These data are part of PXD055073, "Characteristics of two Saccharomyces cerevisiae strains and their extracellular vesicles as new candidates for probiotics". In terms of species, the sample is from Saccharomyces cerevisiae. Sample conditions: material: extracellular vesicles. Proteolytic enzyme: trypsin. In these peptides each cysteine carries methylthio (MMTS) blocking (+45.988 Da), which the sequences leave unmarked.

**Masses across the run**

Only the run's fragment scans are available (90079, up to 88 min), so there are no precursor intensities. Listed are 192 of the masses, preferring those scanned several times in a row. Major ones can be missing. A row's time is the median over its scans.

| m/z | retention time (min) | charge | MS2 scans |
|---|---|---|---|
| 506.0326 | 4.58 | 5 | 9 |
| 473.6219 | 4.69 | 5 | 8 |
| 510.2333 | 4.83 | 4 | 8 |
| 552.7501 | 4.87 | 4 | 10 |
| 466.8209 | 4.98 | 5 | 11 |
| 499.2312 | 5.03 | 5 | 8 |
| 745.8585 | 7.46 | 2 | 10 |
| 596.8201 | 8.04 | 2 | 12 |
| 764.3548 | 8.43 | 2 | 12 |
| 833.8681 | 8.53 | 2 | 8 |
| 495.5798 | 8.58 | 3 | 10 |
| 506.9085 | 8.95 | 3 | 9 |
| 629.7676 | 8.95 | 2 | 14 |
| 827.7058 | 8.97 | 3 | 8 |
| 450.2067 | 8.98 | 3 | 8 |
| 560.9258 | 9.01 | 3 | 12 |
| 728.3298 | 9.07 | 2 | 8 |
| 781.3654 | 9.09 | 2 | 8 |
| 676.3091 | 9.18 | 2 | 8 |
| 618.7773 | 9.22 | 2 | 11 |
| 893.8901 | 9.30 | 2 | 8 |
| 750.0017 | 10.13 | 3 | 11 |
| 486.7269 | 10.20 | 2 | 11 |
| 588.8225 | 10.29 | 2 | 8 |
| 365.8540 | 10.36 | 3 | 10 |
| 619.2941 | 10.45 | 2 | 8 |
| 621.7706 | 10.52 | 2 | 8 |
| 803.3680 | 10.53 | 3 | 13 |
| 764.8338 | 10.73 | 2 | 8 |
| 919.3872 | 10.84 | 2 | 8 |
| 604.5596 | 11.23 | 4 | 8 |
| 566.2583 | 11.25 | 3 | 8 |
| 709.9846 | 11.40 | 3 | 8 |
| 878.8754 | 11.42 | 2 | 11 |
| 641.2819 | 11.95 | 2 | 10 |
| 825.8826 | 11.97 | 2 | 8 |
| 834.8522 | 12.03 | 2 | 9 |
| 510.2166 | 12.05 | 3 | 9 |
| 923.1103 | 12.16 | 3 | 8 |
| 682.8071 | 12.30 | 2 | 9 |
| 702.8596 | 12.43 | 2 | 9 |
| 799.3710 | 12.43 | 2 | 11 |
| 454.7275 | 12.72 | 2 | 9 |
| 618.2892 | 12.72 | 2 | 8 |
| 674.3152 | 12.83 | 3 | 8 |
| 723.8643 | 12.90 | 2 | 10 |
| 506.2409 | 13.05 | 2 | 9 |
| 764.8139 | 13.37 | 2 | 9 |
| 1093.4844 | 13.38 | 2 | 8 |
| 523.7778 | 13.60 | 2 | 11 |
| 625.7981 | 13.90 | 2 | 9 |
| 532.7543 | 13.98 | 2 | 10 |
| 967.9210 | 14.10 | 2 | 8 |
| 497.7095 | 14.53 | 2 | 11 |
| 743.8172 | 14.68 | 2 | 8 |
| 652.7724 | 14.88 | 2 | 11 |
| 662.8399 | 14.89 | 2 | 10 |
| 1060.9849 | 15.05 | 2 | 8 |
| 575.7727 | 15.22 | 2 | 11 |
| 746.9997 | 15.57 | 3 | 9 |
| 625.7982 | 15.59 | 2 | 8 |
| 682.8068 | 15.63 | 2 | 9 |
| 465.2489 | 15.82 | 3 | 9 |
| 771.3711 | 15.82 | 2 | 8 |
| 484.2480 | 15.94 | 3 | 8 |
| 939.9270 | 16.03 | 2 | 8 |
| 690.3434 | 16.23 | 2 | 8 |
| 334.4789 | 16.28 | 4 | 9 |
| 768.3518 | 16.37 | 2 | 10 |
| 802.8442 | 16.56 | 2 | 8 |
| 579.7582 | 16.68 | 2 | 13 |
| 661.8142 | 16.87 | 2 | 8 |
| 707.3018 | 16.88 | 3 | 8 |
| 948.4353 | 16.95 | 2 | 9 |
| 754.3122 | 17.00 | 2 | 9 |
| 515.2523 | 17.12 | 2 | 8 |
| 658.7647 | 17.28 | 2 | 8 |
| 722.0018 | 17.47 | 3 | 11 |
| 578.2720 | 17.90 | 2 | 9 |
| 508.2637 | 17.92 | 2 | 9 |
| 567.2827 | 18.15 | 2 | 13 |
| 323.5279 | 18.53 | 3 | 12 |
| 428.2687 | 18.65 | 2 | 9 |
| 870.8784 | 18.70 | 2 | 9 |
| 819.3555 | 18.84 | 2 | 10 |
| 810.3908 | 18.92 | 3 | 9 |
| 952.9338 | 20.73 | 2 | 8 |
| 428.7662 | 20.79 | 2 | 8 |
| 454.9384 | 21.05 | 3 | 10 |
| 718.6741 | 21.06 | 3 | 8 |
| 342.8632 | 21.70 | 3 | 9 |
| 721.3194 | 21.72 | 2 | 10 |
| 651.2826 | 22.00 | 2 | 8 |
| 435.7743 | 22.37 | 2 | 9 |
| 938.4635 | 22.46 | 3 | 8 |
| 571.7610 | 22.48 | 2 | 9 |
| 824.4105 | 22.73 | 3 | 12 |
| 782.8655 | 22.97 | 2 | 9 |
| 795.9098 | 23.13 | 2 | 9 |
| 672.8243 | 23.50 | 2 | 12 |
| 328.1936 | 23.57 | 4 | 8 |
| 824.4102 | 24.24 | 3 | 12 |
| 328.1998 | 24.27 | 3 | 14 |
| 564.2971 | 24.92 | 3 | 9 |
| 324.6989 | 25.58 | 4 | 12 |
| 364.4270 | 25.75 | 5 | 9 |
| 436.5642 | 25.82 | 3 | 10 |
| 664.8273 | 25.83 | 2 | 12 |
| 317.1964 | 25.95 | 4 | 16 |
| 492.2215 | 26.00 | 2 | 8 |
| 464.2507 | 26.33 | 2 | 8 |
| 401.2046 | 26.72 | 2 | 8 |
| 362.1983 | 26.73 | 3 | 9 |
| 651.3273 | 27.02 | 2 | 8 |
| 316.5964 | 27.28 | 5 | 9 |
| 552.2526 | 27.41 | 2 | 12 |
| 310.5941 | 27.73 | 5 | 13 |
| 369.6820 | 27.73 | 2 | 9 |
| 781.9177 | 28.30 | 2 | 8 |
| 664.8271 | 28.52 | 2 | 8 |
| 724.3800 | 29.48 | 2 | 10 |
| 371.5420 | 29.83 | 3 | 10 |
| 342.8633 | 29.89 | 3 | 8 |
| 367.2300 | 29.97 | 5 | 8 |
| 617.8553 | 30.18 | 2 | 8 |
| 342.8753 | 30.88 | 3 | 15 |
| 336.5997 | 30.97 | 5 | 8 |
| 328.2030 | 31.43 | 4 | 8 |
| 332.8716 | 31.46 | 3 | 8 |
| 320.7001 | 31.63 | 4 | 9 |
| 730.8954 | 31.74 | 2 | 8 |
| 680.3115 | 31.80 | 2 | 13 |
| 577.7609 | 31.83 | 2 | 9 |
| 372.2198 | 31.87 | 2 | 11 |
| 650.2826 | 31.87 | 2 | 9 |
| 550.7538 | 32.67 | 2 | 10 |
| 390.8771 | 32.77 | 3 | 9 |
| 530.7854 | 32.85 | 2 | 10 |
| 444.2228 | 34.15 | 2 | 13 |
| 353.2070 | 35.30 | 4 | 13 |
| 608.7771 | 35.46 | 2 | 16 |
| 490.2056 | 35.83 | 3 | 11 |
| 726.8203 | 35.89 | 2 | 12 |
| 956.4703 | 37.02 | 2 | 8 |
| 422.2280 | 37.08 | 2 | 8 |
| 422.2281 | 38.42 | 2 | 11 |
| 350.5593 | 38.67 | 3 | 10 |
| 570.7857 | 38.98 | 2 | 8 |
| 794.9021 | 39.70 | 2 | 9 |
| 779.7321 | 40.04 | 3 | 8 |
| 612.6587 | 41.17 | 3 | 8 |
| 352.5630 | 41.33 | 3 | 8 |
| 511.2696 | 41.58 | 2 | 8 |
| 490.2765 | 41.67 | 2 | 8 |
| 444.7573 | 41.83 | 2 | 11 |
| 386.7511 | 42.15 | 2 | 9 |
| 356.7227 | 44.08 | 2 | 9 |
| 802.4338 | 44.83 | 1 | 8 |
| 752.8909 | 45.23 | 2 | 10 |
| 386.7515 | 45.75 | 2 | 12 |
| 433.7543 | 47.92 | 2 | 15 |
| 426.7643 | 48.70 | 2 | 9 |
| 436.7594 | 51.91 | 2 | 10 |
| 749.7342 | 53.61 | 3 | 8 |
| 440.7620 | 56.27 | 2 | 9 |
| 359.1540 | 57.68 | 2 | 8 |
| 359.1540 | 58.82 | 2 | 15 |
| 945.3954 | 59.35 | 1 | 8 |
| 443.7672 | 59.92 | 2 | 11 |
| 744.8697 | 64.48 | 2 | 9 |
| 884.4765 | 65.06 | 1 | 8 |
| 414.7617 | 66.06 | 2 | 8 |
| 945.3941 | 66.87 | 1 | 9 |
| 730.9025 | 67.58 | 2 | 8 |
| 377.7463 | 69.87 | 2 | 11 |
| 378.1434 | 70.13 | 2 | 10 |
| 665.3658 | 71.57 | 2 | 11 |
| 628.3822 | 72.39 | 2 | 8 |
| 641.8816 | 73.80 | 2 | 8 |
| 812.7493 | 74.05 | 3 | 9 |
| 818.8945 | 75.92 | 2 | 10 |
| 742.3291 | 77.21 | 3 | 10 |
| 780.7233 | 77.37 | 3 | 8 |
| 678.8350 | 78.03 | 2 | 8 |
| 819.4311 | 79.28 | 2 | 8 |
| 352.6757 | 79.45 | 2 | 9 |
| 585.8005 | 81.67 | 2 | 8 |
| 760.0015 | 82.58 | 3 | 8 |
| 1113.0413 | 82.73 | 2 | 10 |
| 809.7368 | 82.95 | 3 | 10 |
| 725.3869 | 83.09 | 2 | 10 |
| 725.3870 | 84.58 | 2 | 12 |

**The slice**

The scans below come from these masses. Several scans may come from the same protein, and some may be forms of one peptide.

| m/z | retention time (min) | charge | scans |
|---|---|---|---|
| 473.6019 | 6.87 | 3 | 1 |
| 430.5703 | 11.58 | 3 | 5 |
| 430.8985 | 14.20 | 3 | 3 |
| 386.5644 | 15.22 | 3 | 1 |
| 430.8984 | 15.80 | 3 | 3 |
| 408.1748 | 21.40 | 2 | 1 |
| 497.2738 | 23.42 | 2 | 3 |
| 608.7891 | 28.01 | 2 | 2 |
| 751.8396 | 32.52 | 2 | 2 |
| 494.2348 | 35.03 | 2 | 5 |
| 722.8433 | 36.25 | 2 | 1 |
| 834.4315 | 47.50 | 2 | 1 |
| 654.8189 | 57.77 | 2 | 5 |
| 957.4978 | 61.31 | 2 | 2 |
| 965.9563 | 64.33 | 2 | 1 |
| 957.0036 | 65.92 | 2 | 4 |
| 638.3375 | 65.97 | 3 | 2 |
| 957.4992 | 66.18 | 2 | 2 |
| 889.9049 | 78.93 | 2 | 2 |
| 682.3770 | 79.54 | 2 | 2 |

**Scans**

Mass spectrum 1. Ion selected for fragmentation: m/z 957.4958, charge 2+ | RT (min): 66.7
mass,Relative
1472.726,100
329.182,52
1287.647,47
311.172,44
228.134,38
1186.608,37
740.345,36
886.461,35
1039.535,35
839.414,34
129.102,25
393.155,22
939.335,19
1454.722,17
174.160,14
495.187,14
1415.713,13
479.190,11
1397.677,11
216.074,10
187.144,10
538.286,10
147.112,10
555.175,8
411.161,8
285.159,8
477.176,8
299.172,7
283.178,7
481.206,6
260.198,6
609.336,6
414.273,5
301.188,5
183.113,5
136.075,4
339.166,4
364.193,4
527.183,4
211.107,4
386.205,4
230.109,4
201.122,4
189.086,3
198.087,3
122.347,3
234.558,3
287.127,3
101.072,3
Putative peptide: LNTIGQTFSIVSN[+0.9840]DYLK - 0.98
Protein: Cell wall mannoprotein PST1 (PST1, Q12355)
Assignments:
- Imm-Q, 101.072
- y1-H2O, 129.102
- Imm-Y, 136.075
- y1, 147.112
- int SI-H2O, 183.113
- int SI, 201.122
- b2-NH3, 211.107
- b2, 228.134
- y2, 260.198
- int IGQ, 299.172
- a3, 301.188
- b3-H2O, 311.172
- b3, 329.182
- int NTIG, 386.205
- y4, 538.286
- b6-H2O, 609.336
- y6, 740.345
- y7, 839.414
- y9, 1039.535
- y10, 1186.608
- y11, 1287.647
- y12-H2O, 1397.677
- y12, 1415.713
- y13-H2O, 1454.722
- y13, 1472.726

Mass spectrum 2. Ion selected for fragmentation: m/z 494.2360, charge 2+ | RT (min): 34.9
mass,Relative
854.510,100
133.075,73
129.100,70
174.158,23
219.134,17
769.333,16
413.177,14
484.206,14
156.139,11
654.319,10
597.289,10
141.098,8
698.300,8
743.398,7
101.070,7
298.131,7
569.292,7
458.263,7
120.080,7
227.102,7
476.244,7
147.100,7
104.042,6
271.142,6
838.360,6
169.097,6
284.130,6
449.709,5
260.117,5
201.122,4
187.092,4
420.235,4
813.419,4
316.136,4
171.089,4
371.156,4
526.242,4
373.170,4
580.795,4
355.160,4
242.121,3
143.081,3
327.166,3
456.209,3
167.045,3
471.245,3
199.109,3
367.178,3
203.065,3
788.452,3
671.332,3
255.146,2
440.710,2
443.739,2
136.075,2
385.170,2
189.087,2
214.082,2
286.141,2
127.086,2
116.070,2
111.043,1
Putative peptide: APEGELGDSL - 0.99
Protein: Eukaryotic translation initiation factor 5A-1 (HYP2, P23301)
Assignments:
- b2, 169.097
- y2-H2O, 201.122
- y2, 219.134
- a4, 327.166
- b4, 355.160
- y4-H2O, 373.170
- a5, 456.209
- b5, 484.206
- a6, 569.292
- b6, 597.289
- b7, 654.319
- b8, 769.333
- b9-H2O, 838.360

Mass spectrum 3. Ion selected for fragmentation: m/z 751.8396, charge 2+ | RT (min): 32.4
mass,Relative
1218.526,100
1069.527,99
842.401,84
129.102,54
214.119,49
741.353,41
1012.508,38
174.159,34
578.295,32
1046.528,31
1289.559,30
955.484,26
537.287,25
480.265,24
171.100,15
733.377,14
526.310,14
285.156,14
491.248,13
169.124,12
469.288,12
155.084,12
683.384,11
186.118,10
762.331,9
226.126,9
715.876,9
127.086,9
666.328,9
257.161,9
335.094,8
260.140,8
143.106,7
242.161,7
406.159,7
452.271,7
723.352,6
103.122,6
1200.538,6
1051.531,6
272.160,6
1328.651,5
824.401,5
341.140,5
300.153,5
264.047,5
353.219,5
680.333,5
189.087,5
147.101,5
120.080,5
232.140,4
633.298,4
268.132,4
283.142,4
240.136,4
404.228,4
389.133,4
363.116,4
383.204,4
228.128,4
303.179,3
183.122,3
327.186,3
Putative peptide: GGVACGGLTYSSTAGR - 0.99
Assignments:
- int ST, 189.087
- b3, 214.119
- y2, 232.140
- a4, 257.161
- int CGG, 264.047
- int GLT, 272.160
- b4, 285.156
- y3, 303.179
- y4, 404.228
- y6, 578.295
- y7, 741.353
- b9, 762.331
- y8, 842.401
- y9, 955.484
- y10, 1012.508
- y11, 1069.527
- y12, 1218.526
- y13, 1289.559

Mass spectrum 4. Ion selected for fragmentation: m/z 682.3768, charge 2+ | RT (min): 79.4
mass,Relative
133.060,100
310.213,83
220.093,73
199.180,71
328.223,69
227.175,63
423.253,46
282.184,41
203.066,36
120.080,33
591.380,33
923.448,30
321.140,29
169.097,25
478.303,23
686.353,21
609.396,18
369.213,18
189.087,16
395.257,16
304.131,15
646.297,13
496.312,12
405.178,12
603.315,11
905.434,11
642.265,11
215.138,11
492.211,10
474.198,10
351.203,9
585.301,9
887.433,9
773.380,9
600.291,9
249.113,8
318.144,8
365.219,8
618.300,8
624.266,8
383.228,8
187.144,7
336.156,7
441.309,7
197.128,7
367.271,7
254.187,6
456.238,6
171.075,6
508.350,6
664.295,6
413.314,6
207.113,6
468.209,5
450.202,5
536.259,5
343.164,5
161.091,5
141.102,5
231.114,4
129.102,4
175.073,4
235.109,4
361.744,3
Putative peptide: LITLPAISSFTSN - 0.99
Protein: Cell wall mannoprotein PST1 (PST1, Q12355)
Assignments:
- Imm-F, 120.080
- y1, 133.060
- int PA-CO, 141.102
- int TS-CO, 161.091
- int PA, 169.097
- int TS-H2O, 171.075
- int SS, 175.073
- int IT-CO, 187.144
- int TS, 189.087
- int IT-H2O, 197.128
- a2, 199.180
- y2-NH3, 203.066
- int SF-CO, 207.113
- int IT, 215.138
- y2, 220.093
- b2, 227.175
- int SF, 235.109
- b3-H2O, 310.213
- int SFT-H2O, 318.144
- y3, 321.140
- b3, 328.223
- int SFT, 336.156
- int PAIS, 369.213
- int TLPA, 383.228
- a4, 413.314
- b4, 441.309
- y4-H2O, 450.202
- y4, 468.209
- int PAISSF, 603.315
- b6, 609.396
- y6-H2O, 624.266
- y9-H2O, 905.434
- y9, 923.448

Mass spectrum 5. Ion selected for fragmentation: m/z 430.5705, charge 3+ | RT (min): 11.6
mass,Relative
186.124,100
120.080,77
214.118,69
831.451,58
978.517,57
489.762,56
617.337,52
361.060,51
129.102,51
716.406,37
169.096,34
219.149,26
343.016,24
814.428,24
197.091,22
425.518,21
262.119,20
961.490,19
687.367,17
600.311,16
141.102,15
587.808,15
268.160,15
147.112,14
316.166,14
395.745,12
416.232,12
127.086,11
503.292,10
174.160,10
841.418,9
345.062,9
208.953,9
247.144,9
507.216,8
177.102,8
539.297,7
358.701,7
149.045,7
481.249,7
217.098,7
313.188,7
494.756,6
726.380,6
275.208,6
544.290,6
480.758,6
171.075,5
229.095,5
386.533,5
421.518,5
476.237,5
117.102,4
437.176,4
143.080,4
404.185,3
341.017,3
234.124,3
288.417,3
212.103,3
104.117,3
Putative peptide: VNVFNVNNNKK - 0.99
Protein: Cell wall mannoprotein PST1 (PST1, Q12355)
Assignments:
- Imm-F, 120.080
- y1-H2O, 129.102
- y1, 147.112
- a2, 186.124
- b2-NH3, 197.091
- b2, 214.118
- y2, 275.208
- b3, 313.188
- y6++, 358.701
- y4, 503.292
- y5-NH3, 600.311
- y5, 617.337
- y6, 716.406

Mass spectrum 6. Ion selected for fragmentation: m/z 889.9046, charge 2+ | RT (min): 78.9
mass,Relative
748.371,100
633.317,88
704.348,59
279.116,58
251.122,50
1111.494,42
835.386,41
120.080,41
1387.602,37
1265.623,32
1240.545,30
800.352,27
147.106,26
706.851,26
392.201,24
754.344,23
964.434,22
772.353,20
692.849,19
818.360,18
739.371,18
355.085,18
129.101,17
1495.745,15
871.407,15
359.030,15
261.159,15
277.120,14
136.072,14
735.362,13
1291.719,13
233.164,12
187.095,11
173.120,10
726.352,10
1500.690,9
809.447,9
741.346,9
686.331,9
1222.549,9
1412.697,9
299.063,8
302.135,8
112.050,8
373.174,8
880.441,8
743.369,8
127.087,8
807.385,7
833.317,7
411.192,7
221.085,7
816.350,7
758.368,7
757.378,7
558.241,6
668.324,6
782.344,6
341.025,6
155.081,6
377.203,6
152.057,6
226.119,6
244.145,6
Putative peptide: MFLFEFEMPTETEK - 0.99
Protein: Probable circularly permuted 1,3-beta-glucanase YJL171C (TOH1, P46992)
Assignments:
- Imm-F, 120.080
- y1-H2O, 129.101
- a2, 251.122
- b2, 279.116
- y3, 377.203
- b3, 392.201
- int PTETE, 558.241
- b5, 668.324
- y6-H2O, 686.331
- y6, 704.348
- y7-NH3, 818.360
- y7, 835.386
- y8, 964.434
- y9, 1111.494
- y10-H2O, 1222.549
- y10, 1240.545
- y11, 1387.602
- y12, 1500.690

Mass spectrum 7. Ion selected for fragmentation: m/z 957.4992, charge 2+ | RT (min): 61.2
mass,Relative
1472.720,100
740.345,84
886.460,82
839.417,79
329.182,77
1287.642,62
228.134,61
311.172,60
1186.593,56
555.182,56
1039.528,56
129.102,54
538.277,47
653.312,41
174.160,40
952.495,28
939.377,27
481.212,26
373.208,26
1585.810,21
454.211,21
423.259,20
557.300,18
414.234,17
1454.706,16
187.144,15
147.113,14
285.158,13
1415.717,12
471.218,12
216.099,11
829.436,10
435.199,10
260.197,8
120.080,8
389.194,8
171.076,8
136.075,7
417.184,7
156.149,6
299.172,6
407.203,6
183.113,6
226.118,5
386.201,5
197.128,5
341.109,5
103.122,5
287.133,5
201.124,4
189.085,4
Same precursor as scan 1, but 5 min earlier. The peaks in common include scan 1's y2, y6, y7, y9, y10, y11, y12 and y13.
Putative peptide: LNTIGQTFSIVSN[+0.9840]DYLK - 0.98
Protein: Cell wall mannoprotein PST1 (PST1, Q12355)
Assignments:
- Imm-F, 120.080
- y1-H2O, 129.102
- Imm-Y, 136.075
- y1, 147.113
- int SI-H2O, 183.113
- int SI, 201.124
- int NT, 216.099
- b2, 228.134
- y2, 260.197
- int GQT, 287.133
- int IGQ, 299.172
- b3-H2O, 311.172
- b3, 329.182
- int NTIG, 386.201
- y3, 423.259
- y5, 653.312
- y6, 740.345
- y7, 839.417
- y8, 952.495
- y9, 1039.528
- y10, 1186.593
- y11, 1287.642
- y12, 1415.717
- y13-H2O, 1454.706
- y13, 1472.720
- y14, 1585.810

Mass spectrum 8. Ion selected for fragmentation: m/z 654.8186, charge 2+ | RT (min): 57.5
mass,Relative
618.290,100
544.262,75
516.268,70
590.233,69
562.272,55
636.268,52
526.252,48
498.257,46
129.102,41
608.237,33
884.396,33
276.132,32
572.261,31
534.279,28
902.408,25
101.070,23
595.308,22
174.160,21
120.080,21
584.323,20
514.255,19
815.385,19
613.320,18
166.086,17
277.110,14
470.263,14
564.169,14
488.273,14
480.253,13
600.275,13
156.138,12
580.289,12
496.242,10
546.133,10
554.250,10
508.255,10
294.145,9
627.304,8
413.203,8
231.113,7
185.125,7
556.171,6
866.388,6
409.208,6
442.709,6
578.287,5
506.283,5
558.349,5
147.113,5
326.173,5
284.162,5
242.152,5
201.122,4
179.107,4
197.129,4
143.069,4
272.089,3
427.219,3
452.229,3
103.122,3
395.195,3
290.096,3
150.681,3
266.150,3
Putative peptide: SPVETVSDSLQF - 0.99
Protein: Cell wall mannoprotein PST1 (PST1, Q12355)
Assignments:
- Imm-Q, 101.070
- Imm-F, 120.080
- y1, 166.086
- b3-H2O, 266.150
- y2-H2O, 276.132
- b3, 284.162
- y2, 294.145
- b4-H2O, 395.195
- b4, 413.203
- b5-H2O, 496.242
- b5, 514.255
- b6-H2O, 595.308
- b6, 613.320
- b8, 815.385
- b9-H2O, 884.396
- b9, 902.408

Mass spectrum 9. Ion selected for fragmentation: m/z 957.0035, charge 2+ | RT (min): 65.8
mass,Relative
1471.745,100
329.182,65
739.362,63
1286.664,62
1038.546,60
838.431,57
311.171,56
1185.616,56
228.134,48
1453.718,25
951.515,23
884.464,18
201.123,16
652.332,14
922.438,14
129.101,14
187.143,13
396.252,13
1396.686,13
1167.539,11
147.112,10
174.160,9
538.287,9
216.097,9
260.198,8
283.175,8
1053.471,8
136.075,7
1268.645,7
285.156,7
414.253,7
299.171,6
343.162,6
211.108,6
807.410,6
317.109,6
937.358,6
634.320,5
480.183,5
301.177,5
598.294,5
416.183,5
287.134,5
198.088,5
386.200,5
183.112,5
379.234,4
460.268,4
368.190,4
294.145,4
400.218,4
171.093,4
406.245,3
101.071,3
Relative to scan 1, this peptide measures about 0.98 Da lighter. The peaks in common include that scan's b2, b3, y1, y2 and y4. Moved by the same mass: scan 1's y6 to 739.362, y7 to 838.431, y9 to 1038.546, y10 to 1185.616, y11 to 1286.664.
Putative peptide: LNTIGQTFSIVSNDYLK - 0.99
Protein: Cell wall mannoprotein PST1 (PST1, Q12355)
Assignments:
- Imm-Q, 101.071
- y1-H2O, 129.101
- Imm-Y, 136.075
- y1, 147.112
- int SI-H2O, 183.112
- int NT-H2O, 198.088
- int SI, 201.123
- b2-NH3, 211.108
- int NT, 216.097
- b2, 228.134
- y2, 260.198
- int GQT, 287.134
- int IGQ, 299.171
- b3-H2O, 311.171
- int SND, 317.109
- b3, 329.182
- int TIGQ, 400.218
- y4, 538.287
- y5-H2O, 634.320
- y5, 652.332
- y6, 739.362
- y7, 838.431
- y8, 951.515
- y9, 1038.546
- y10, 1185.616
- y11-H2O, 1268.645
- y11, 1286.664
- y13, 1471.745

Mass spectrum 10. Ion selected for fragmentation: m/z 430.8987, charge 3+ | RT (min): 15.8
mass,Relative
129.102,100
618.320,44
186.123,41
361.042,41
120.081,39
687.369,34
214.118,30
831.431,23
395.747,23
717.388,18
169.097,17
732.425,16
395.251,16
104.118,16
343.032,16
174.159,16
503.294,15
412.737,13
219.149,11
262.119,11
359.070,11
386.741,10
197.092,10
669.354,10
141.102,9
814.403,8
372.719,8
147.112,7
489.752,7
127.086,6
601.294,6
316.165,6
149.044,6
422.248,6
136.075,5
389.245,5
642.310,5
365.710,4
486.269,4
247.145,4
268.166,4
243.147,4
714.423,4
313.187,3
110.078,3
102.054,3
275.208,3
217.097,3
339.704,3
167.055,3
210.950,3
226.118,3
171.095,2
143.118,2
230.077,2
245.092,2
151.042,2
Against scan 5, this peptide measures about 0.98 Da heavier. Recurring here: that scan's b2, b3, y1, y2 and y4. Moved by the same mass: scan 5's y5 to 618.320, y6 to 717.388.
Putative peptide: VNVFNVN[+0.9840]NNKK - 0.98
Protein: Cell wall mannoprotein PST1 (PST1, Q12355)
Assignments:
- Imm-F, 120.081
- y1-H2O, 129.102
- y1, 147.112
- a2, 186.123
- b2-NH3, 197.092
- b2, 214.118
- y2, 275.208
- b3, 313.187
- y4-NH3, 486.269
- y8++, 489.752
- y4, 503.294
- y5-NH3, 601.294
- y5, 618.320
- y6, 717.388
- y7-NH3, 814.403
- y7, 831.431

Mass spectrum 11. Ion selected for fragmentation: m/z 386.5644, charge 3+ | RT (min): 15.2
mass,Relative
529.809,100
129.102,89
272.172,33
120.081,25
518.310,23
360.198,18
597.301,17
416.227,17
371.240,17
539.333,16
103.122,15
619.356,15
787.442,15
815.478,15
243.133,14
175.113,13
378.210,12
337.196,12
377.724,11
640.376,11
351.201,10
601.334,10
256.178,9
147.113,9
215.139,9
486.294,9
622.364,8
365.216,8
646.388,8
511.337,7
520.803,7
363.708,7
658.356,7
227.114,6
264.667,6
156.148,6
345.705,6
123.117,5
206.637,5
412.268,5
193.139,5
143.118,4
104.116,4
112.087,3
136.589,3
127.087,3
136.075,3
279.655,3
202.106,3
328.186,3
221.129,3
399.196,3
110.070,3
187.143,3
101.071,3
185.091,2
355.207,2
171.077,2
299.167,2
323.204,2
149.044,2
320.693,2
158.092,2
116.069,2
Putative peptide: VSRPVTFVPR - 0.99
Assignments:
- Imm-R-NH3, 112.087
- Imm-F, 120.081
- y2++, 136.589
- y1-NH3, 158.092
- y2, 272.172
- b6++, 320.693
- y6-NH3++, 351.201
- y3, 371.240
- y8++, 486.294
- a5, 511.337
- y4, 518.310
- y9-H2O++, 520.803
- y9++, 529.809
- b5, 539.333
- y5, 619.356
- b6-H2O, 622.364
- b6, 640.376
- b7, 787.442
- y7, 815.478

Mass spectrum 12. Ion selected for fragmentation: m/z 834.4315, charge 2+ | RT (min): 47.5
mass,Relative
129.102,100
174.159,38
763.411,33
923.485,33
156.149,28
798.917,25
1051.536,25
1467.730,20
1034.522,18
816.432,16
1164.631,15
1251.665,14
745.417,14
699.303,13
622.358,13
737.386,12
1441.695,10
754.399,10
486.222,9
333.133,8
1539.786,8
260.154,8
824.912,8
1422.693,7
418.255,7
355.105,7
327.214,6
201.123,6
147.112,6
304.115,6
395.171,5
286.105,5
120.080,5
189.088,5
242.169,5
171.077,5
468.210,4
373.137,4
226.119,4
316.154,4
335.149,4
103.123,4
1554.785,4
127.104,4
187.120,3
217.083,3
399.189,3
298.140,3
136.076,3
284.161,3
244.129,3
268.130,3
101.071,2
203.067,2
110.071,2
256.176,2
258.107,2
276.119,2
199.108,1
Putative peptide: ISDTSLQSVDGFSALK - 0.99
Protein: Cell wall mannoprotein PST1 (PST1, Q12355)
Assignments:
- Imm-Q, 101.071
- Imm-F, 120.080
- y1-H2O, 129.102
- y1, 147.112
- b2, 201.123
- int SDT-H2O, 286.105
- b3-H2O, 298.140
- int SDT, 304.115
- b3, 316.154
- b4-H2O, 399.189
- b5-H2O, 486.222
- y6, 622.358
- y7, 737.386
- y9, 923.485
- y10-NH3, 1034.522
- y10, 1051.536
- y11, 1164.631
- y12, 1251.665
- y14, 1467.730
- y15, 1554.785

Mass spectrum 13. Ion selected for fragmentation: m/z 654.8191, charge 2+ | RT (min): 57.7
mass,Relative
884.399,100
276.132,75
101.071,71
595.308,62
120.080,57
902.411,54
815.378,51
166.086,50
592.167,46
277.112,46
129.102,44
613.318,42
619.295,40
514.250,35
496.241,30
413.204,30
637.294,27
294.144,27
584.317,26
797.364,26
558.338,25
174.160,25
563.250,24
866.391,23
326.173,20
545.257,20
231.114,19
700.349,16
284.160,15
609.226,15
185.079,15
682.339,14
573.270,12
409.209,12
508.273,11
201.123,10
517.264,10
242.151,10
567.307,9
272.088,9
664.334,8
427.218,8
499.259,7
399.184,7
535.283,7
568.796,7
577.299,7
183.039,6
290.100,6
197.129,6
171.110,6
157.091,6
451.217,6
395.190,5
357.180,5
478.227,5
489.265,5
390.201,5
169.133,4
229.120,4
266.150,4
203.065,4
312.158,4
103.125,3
Same precursor as scan 8 and at about the same time. The peaks in common include scan 8's b3, b4, b5, b6, b8, b9, y1 and y2.
Putative peptide: SPVETVSDSLQF - 0.99
Protein: Cell wall mannoprotein PST1 (PST1, Q12355)
Assignments:
- Imm-Q, 101.071
- Imm-F, 120.080
- y1, 166.086
- int PV-CO, 169.133
- int PV, 197.129
- int TV, 201.123
- int SD, 203.065
- int VE, 229.120
- int LQ, 242.151
- b3-H2O, 266.150
- int SDS-H2O, 272.088
- y2-H2O, 276.132
- b3, 284.160
- int SDS, 290.100
- y2, 294.144
- int PVE, 326.173
- y3-NH3, 390.201
- b4-H2O, 395.190
- b4, 413.204
- int PVET, 427.218
- b5-H2O, 496.241
- b5, 514.250
- b6-H2O, 595.308
- b6, 613.318
- b7-H2O, 682.339
- b7, 700.349
- b8-H2O, 797.364
- b8, 815.378
- b9-H2O, 884.399
- b9, 902.411

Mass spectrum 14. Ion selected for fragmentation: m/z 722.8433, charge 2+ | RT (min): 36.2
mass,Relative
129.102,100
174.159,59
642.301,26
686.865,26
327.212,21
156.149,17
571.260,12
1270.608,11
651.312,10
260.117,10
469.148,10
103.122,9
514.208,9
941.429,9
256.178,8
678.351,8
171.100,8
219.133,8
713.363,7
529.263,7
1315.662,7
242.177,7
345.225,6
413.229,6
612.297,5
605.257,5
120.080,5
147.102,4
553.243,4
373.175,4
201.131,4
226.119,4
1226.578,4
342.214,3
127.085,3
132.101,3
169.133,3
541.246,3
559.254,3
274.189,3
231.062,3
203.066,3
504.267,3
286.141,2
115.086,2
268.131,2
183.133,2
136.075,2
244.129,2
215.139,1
Putative peptide: DDVKAPEGELGDSL - 0.75 or other - 0.25
Protein: Eukaryotic translation initiation factor 5A-1 (HYP2, P23301), if the peptide is right
Assignments:
- y1, 132.101
- a2, 203.066
- y2, 219.133
- b2, 231.062
- y4-H2O, 373.175
- y5, 504.267
- b5, 529.263
- b12-NH3++, 605.257
- b9, 941.429
- b12, 1226.578

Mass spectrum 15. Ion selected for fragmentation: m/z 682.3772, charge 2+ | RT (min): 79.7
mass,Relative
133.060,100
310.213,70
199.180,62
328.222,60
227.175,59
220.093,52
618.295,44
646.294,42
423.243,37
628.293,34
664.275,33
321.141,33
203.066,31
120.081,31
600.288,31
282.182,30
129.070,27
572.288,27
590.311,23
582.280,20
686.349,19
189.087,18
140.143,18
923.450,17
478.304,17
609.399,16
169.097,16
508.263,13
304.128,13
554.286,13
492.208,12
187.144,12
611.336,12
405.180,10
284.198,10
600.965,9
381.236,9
Same precursor as scan 4 and at about the same time. The peaks in common include scan 4's b2, b3, b6, y1, y2, y3 and y9.
Putative peptide: LITLPAISSFTSN - 0.99
Protein: Cell wall mannoprotein PST1 (PST1, Q12355)
Assignments:
- Imm-F, 120.081
- y1, 133.060
- int PA, 169.097
- int TS, 189.087
- a2, 199.180
- y2-NH3, 203.066
- y2, 220.093
- b2, 227.175
- int LPA, 282.182
- b3-H2O, 310.213
- y3, 321.141
- b3, 328.222
- b6, 609.399
- y9, 923.450

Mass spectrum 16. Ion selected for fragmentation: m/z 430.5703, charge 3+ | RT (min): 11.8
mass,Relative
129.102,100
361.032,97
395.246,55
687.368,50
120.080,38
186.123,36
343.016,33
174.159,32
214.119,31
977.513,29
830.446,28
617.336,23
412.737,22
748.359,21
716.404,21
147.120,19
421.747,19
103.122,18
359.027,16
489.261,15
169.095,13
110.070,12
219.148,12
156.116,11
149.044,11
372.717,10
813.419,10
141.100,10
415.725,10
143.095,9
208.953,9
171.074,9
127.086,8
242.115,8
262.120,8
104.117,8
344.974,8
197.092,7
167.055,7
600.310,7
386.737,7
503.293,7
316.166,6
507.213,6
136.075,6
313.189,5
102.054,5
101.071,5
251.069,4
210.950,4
The same precursor as scan 5 and at about the same time. Recurring here: that scan's b2, b3, y4, y5 and y6.
Putative peptide: VNVFNVNNNKK - 0.99
Protein: Cell wall mannoprotein PST1 (PST1, Q12355)
Assignments:
- Imm-F, 120.080
- y1-H2O, 129.102
- a2, 186.123
- b2-NH3, 197.092
- b2, 214.119
- b3, 313.189
- y7++, 415.725
- y8++, 489.261
- y4, 503.293
- y5-NH3, 600.310
- y5, 617.336
- y6, 716.404
- y7-NH3, 813.419
- y7, 830.446
- y8, 977.513

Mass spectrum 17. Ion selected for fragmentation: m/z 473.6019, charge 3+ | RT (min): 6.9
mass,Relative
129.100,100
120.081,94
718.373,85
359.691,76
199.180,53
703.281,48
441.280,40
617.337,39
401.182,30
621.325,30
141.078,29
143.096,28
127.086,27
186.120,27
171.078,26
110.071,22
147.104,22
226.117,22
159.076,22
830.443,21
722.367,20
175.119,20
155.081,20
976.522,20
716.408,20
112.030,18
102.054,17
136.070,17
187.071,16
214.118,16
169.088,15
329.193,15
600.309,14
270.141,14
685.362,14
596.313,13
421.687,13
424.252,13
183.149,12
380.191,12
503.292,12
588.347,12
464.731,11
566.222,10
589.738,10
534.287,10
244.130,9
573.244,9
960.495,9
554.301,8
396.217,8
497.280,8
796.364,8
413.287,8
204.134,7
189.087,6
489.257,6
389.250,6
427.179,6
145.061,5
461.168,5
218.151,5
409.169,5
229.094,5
Putative peptide: KVNVFNVNNNKK picked at isotope +1 - 0.99
Protein: Cell wall mannoprotein PST1 (PST1, Q12355)
Assignments:
- Imm-F, 120.081
- y3, 389.250
- a4, 413.287
- b4-NH3, 424.252
- b4, 441.280
- y8++, 489.257
- y4, 503.292
- b5, 588.347
- y5-NH3, 600.309
- y5, 617.337
- b6-NH3, 685.362
- y6, 716.408
- y7, 830.443
- y8-NH3, 960.495

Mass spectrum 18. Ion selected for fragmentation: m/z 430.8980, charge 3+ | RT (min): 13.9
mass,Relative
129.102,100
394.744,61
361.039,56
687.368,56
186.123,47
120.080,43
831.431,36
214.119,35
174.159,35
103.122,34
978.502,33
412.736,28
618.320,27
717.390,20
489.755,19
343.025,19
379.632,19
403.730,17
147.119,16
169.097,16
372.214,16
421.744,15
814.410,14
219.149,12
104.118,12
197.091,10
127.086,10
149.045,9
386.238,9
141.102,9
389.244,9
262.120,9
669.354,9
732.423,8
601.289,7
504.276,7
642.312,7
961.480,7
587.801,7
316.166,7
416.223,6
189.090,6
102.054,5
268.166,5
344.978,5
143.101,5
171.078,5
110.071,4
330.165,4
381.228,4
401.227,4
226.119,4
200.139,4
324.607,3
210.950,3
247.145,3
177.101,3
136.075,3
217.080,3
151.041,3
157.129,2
The same precursor as scan 10, but 2 min earlier. A modification may sit on another residue here, which would move the fragments between the two sites. Shared peaks include scan 10's b2, y5, y6, y7 and y8++.
Putative peptide: VNVFNVNN[+0.9840]NKK - 0.85 or VNVFNVNNN[+0.9840]KK - 0.10
The doubt is over which residue is modified.
Protein: Cell wall mannoprotein PST1 (PST1, Q12355)
Assignments (top candidate):
- Imm-F, 120.080
- y1-H2O, 129.102
- a2, 186.123
- b2-NH3, 197.091
- b2, 214.119
- y7++, 416.223
- y8++, 489.755
- y4, 504.276
- y10-NH3++, 587.801
- y5-NH3, 601.289
- y5, 618.320
- y6, 717.390
- y7-NH3, 814.410
- y7, 831.431
- y8-NH3, 961.480
- y8, 978.502

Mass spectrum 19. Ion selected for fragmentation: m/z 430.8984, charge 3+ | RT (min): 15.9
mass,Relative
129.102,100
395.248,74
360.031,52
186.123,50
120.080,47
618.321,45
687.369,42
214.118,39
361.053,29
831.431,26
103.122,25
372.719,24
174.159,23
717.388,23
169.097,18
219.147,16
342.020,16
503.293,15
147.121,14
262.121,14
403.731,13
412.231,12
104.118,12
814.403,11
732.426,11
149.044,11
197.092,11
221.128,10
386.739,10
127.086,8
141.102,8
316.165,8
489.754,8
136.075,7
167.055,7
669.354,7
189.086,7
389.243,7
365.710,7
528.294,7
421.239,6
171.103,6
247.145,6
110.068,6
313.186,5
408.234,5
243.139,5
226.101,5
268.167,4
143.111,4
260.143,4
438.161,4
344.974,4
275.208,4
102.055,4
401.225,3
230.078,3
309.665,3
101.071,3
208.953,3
Same precursor as scan 10 and at about the same time. Shared peaks include that scan's b2, b3, y2, y4, y5, y6, y7 and y8++.
Putative peptide: VNVFNVN[+0.9840]NNKK - 0.95
Protein: Cell wall mannoprotein PST1 (PST1, Q12355)
Assignments:
- Imm-F, 120.080
- y1-H2O, 129.102
- a2, 186.123
- b2-NH3, 197.092
- b2, 214.118
- y2, 275.208
- y5++, 309.665
- b3, 313.186
- y8++, 489.754
- y4, 503.293
- y5, 618.321
- y6, 717.388
- y7-NH3, 814.403
- y7, 831.431

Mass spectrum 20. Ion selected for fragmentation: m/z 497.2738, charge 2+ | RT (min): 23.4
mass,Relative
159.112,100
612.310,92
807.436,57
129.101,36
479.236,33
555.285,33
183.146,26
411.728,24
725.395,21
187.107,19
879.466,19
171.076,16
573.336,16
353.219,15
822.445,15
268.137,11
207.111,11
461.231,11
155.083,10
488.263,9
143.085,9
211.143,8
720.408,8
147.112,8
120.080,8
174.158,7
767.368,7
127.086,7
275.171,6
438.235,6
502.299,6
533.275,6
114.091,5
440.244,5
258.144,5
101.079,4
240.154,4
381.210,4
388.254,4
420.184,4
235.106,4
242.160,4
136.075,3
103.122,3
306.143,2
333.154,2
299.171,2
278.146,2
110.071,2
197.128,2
Putative peptide: SVSFANLQK - 0.99
Protein: Cell wall mannoprotein PST1 (PST1, Q12355)
Assignments:
- Imm-F, 120.080
- y1-H2O, 129.101
- y1, 147.112
- a2, 159.112
- b2, 187.107
- y2-NH3, 258.144
- y2, 275.171
- int ANL, 299.171
- int SFA, 306.143
- int FAN, 333.154
- y3, 388.254
- int SFAN, 420.184
- parent-H2O++, 488.263
- y4, 502.299
- y5, 573.336
- y6, 720.408
- y7, 807.436

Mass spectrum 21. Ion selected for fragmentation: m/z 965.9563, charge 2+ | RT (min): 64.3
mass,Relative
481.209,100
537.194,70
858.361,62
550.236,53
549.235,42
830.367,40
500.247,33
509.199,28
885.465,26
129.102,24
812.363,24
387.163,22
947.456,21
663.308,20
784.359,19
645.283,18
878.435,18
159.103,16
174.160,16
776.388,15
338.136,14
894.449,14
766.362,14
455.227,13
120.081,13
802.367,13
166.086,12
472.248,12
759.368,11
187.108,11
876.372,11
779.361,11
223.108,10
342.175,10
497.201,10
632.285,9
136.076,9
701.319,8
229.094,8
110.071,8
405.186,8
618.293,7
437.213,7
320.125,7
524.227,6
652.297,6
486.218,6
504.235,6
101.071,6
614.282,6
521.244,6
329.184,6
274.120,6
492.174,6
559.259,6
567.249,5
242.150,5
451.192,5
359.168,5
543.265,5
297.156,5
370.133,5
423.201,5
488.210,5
Putative peptide: SANNIYISDTSLQSVDGF - 0.99
Protein: Cell wall mannoprotein PST1 (PST1, Q12355)
Assignments:
- Imm-Q, 101.071
- Imm-F, 120.081
- Imm-Y, 136.076
- y1, 166.086
- y2, 223.108
- y3-H2O, 320.125
- y3, 338.136
- a4, 359.168
- b4-NH3, 370.133
- b4, 387.163
- b5, 500.247
- y5, 524.227
- y6, 652.297
- b6, 663.308
- b7-NH3, 759.368
- b7, 776.388

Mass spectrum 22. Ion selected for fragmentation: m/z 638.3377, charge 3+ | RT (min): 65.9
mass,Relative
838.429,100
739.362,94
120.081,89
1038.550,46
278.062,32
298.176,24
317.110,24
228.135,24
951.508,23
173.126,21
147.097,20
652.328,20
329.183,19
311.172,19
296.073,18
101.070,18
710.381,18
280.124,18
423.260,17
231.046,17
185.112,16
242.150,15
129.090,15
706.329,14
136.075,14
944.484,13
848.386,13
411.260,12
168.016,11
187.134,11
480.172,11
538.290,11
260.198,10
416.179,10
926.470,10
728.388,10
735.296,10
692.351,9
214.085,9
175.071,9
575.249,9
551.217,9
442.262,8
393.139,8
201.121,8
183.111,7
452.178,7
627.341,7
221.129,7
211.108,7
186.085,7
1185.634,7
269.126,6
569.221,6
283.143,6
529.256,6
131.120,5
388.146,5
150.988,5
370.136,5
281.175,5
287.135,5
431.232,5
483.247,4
The same neutral mass as scan 9, at another charge and at about the same time. Recurring here: scan 9's y2, y4, y5, y6, y7, y8, y9 and y10.
Putative peptide: LNTIGQTFSIVSNDYLK - 0.99
Protein: Cell wall mannoprotein PST1 (PST1, Q12355)
Assignments:
- Imm-Q, 101.070
- Imm-F, 120.081
- Imm-Y, 136.075
- int GQ, 186.085
- b2-NH3, 211.108
- b2, 228.135
- y2, 260.198
- int GQT-H2O, 269.126
- int GQT, 287.135
- b3-H2O, 311.172
- int SND, 317.110
- b3, 329.183
- int NDY, 393.139
- int VSND, 416.179
- y3, 423.260
- b4, 442.262
- int SNDY, 480.172
- y4, 538.290
- b6, 627.341
- y5, 652.328
- b7-H2O, 710.381
- b7, 728.388
- y6, 739.362
- y7, 838.429
- b9-H2O, 944.484
- y8, 951.508
- y9, 1038.550
- y10, 1185.634

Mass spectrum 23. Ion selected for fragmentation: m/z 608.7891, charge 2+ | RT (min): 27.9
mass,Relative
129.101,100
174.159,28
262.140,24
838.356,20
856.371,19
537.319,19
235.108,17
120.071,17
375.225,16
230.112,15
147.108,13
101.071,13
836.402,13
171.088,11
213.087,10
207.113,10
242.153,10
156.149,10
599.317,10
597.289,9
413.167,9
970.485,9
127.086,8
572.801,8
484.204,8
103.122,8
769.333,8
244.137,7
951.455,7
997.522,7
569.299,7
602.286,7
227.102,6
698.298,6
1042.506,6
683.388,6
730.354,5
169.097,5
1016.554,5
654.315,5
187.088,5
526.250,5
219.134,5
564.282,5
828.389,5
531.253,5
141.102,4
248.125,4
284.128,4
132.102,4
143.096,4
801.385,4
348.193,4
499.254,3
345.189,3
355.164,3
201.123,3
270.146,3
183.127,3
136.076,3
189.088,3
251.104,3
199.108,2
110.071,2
Relative to scan 2, the neutral mass is about 229.11 Da heavier. Shared peaks include that scan's b2, b4, b5, b6, b7 and b8.
Putative peptide: APEGELGDSLQT - 0.99
Protein: Eukaryotic translation initiation factor 5A-1 (HYP2, P23301)
Assignments:
- Imm-Q, 101.071
- a2, 141.102
- b2, 169.097
- y2-H2O, 230.112
- y2, 248.125
- a3, 270.146
- b4, 355.164
- b5, 484.204
- b6, 597.289
- y6-H2O, 602.286
- b7, 654.315
- b8, 769.333
- b9-H2O, 838.356
- b9, 856.371
- b10-H2O, 951.455

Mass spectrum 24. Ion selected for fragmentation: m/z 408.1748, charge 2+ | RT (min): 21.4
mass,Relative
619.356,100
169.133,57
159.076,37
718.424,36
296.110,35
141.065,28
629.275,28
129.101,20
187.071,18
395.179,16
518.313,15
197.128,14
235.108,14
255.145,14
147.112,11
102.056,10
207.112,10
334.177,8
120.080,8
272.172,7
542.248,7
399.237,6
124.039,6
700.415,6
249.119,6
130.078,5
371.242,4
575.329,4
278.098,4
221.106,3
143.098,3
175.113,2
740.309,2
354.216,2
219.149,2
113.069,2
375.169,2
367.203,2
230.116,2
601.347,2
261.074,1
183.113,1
Putative peptide: GESFVCK - 0.99
Protein: Cell wall mannoprotein PST1 (PST1, Q12355)
Assignments:
- Imm-E, 102.056
- Imm-F, 120.080
- y1-H2O, 129.101
- y1, 147.112
- a2, 159.076
- b2, 187.071
- y2-H2O, 278.098
- y2, 296.110
- int SFV, 334.177
- y3, 395.179
- y4, 542.248
- y5, 629.275
- y6-H2O, 740.309

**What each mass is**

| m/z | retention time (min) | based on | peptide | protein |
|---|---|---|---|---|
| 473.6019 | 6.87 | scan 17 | KVNVFNVNNNKK picked at isotope +1 | PST1 |
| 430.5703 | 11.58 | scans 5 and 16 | VNVFNVNNNKK | PST1 |
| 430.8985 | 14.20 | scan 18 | VNVFNVNN[+0.9840]NKK (site uncertain) | PST1 |
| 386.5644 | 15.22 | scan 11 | VSRPVTFVPR | - |
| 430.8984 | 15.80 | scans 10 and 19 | VNVFNVN[+0.9840]NNKK | PST1 |
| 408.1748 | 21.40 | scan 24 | GESFVCK | PST1 |
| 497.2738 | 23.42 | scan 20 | SVSFANLQK | PST1 |
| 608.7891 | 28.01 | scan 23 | APEGELGDSLQT | HYP2 |
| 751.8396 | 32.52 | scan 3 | GGVACGGLTYSSTAGR | - |
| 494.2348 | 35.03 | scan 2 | APEGELGDSL | HYP2 |
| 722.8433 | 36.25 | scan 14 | DDVKAPEGELGDSL (uncertain) | HYP2, if the peptide is right |
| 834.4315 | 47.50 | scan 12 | ISDTSLQSVDGFSALK | PST1 |
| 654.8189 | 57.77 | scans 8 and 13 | SPVETVSDSLQF | PST1 |
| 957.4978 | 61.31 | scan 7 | LNTIGQTFSIVSN[+0.9840]DYLK | PST1 |
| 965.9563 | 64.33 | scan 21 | SANNIYISDTSLQSVDGF | PST1 |
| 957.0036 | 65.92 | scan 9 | LNTIGQTFSIVSNDYLK | PST1 |
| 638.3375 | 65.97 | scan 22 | LNTIGQTFSIVSNDYLK | PST1 |
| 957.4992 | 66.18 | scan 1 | LNTIGQTFSIVSN[+0.9840]DYLK | PST1 |
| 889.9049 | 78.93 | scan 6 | MFLFEFEMPTETEK | TOH1 |
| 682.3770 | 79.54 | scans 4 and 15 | LITLPAISSFTSN | PST1 |

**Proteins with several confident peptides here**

- Scans 1, 4, 5, 7, 8, 9, 10, 12, 13, 15, 16, 17, 18, 19, 20, 21, 22 and 24: 9 peptides of Cell wall mannoprotein PST1 (PST1, Q12355). These scans cover residues 126-138, 141-174, 180-191, 218-226, 246-262 and 346-352 of its 444 residues.
- Scans 2 and 23: 2 peptides of Eukaryotic translation initiation factor 5A-1 (HYP2, P23301). These scans cover residues 115-126 of its 157 residues. Scan 14 may belong here too.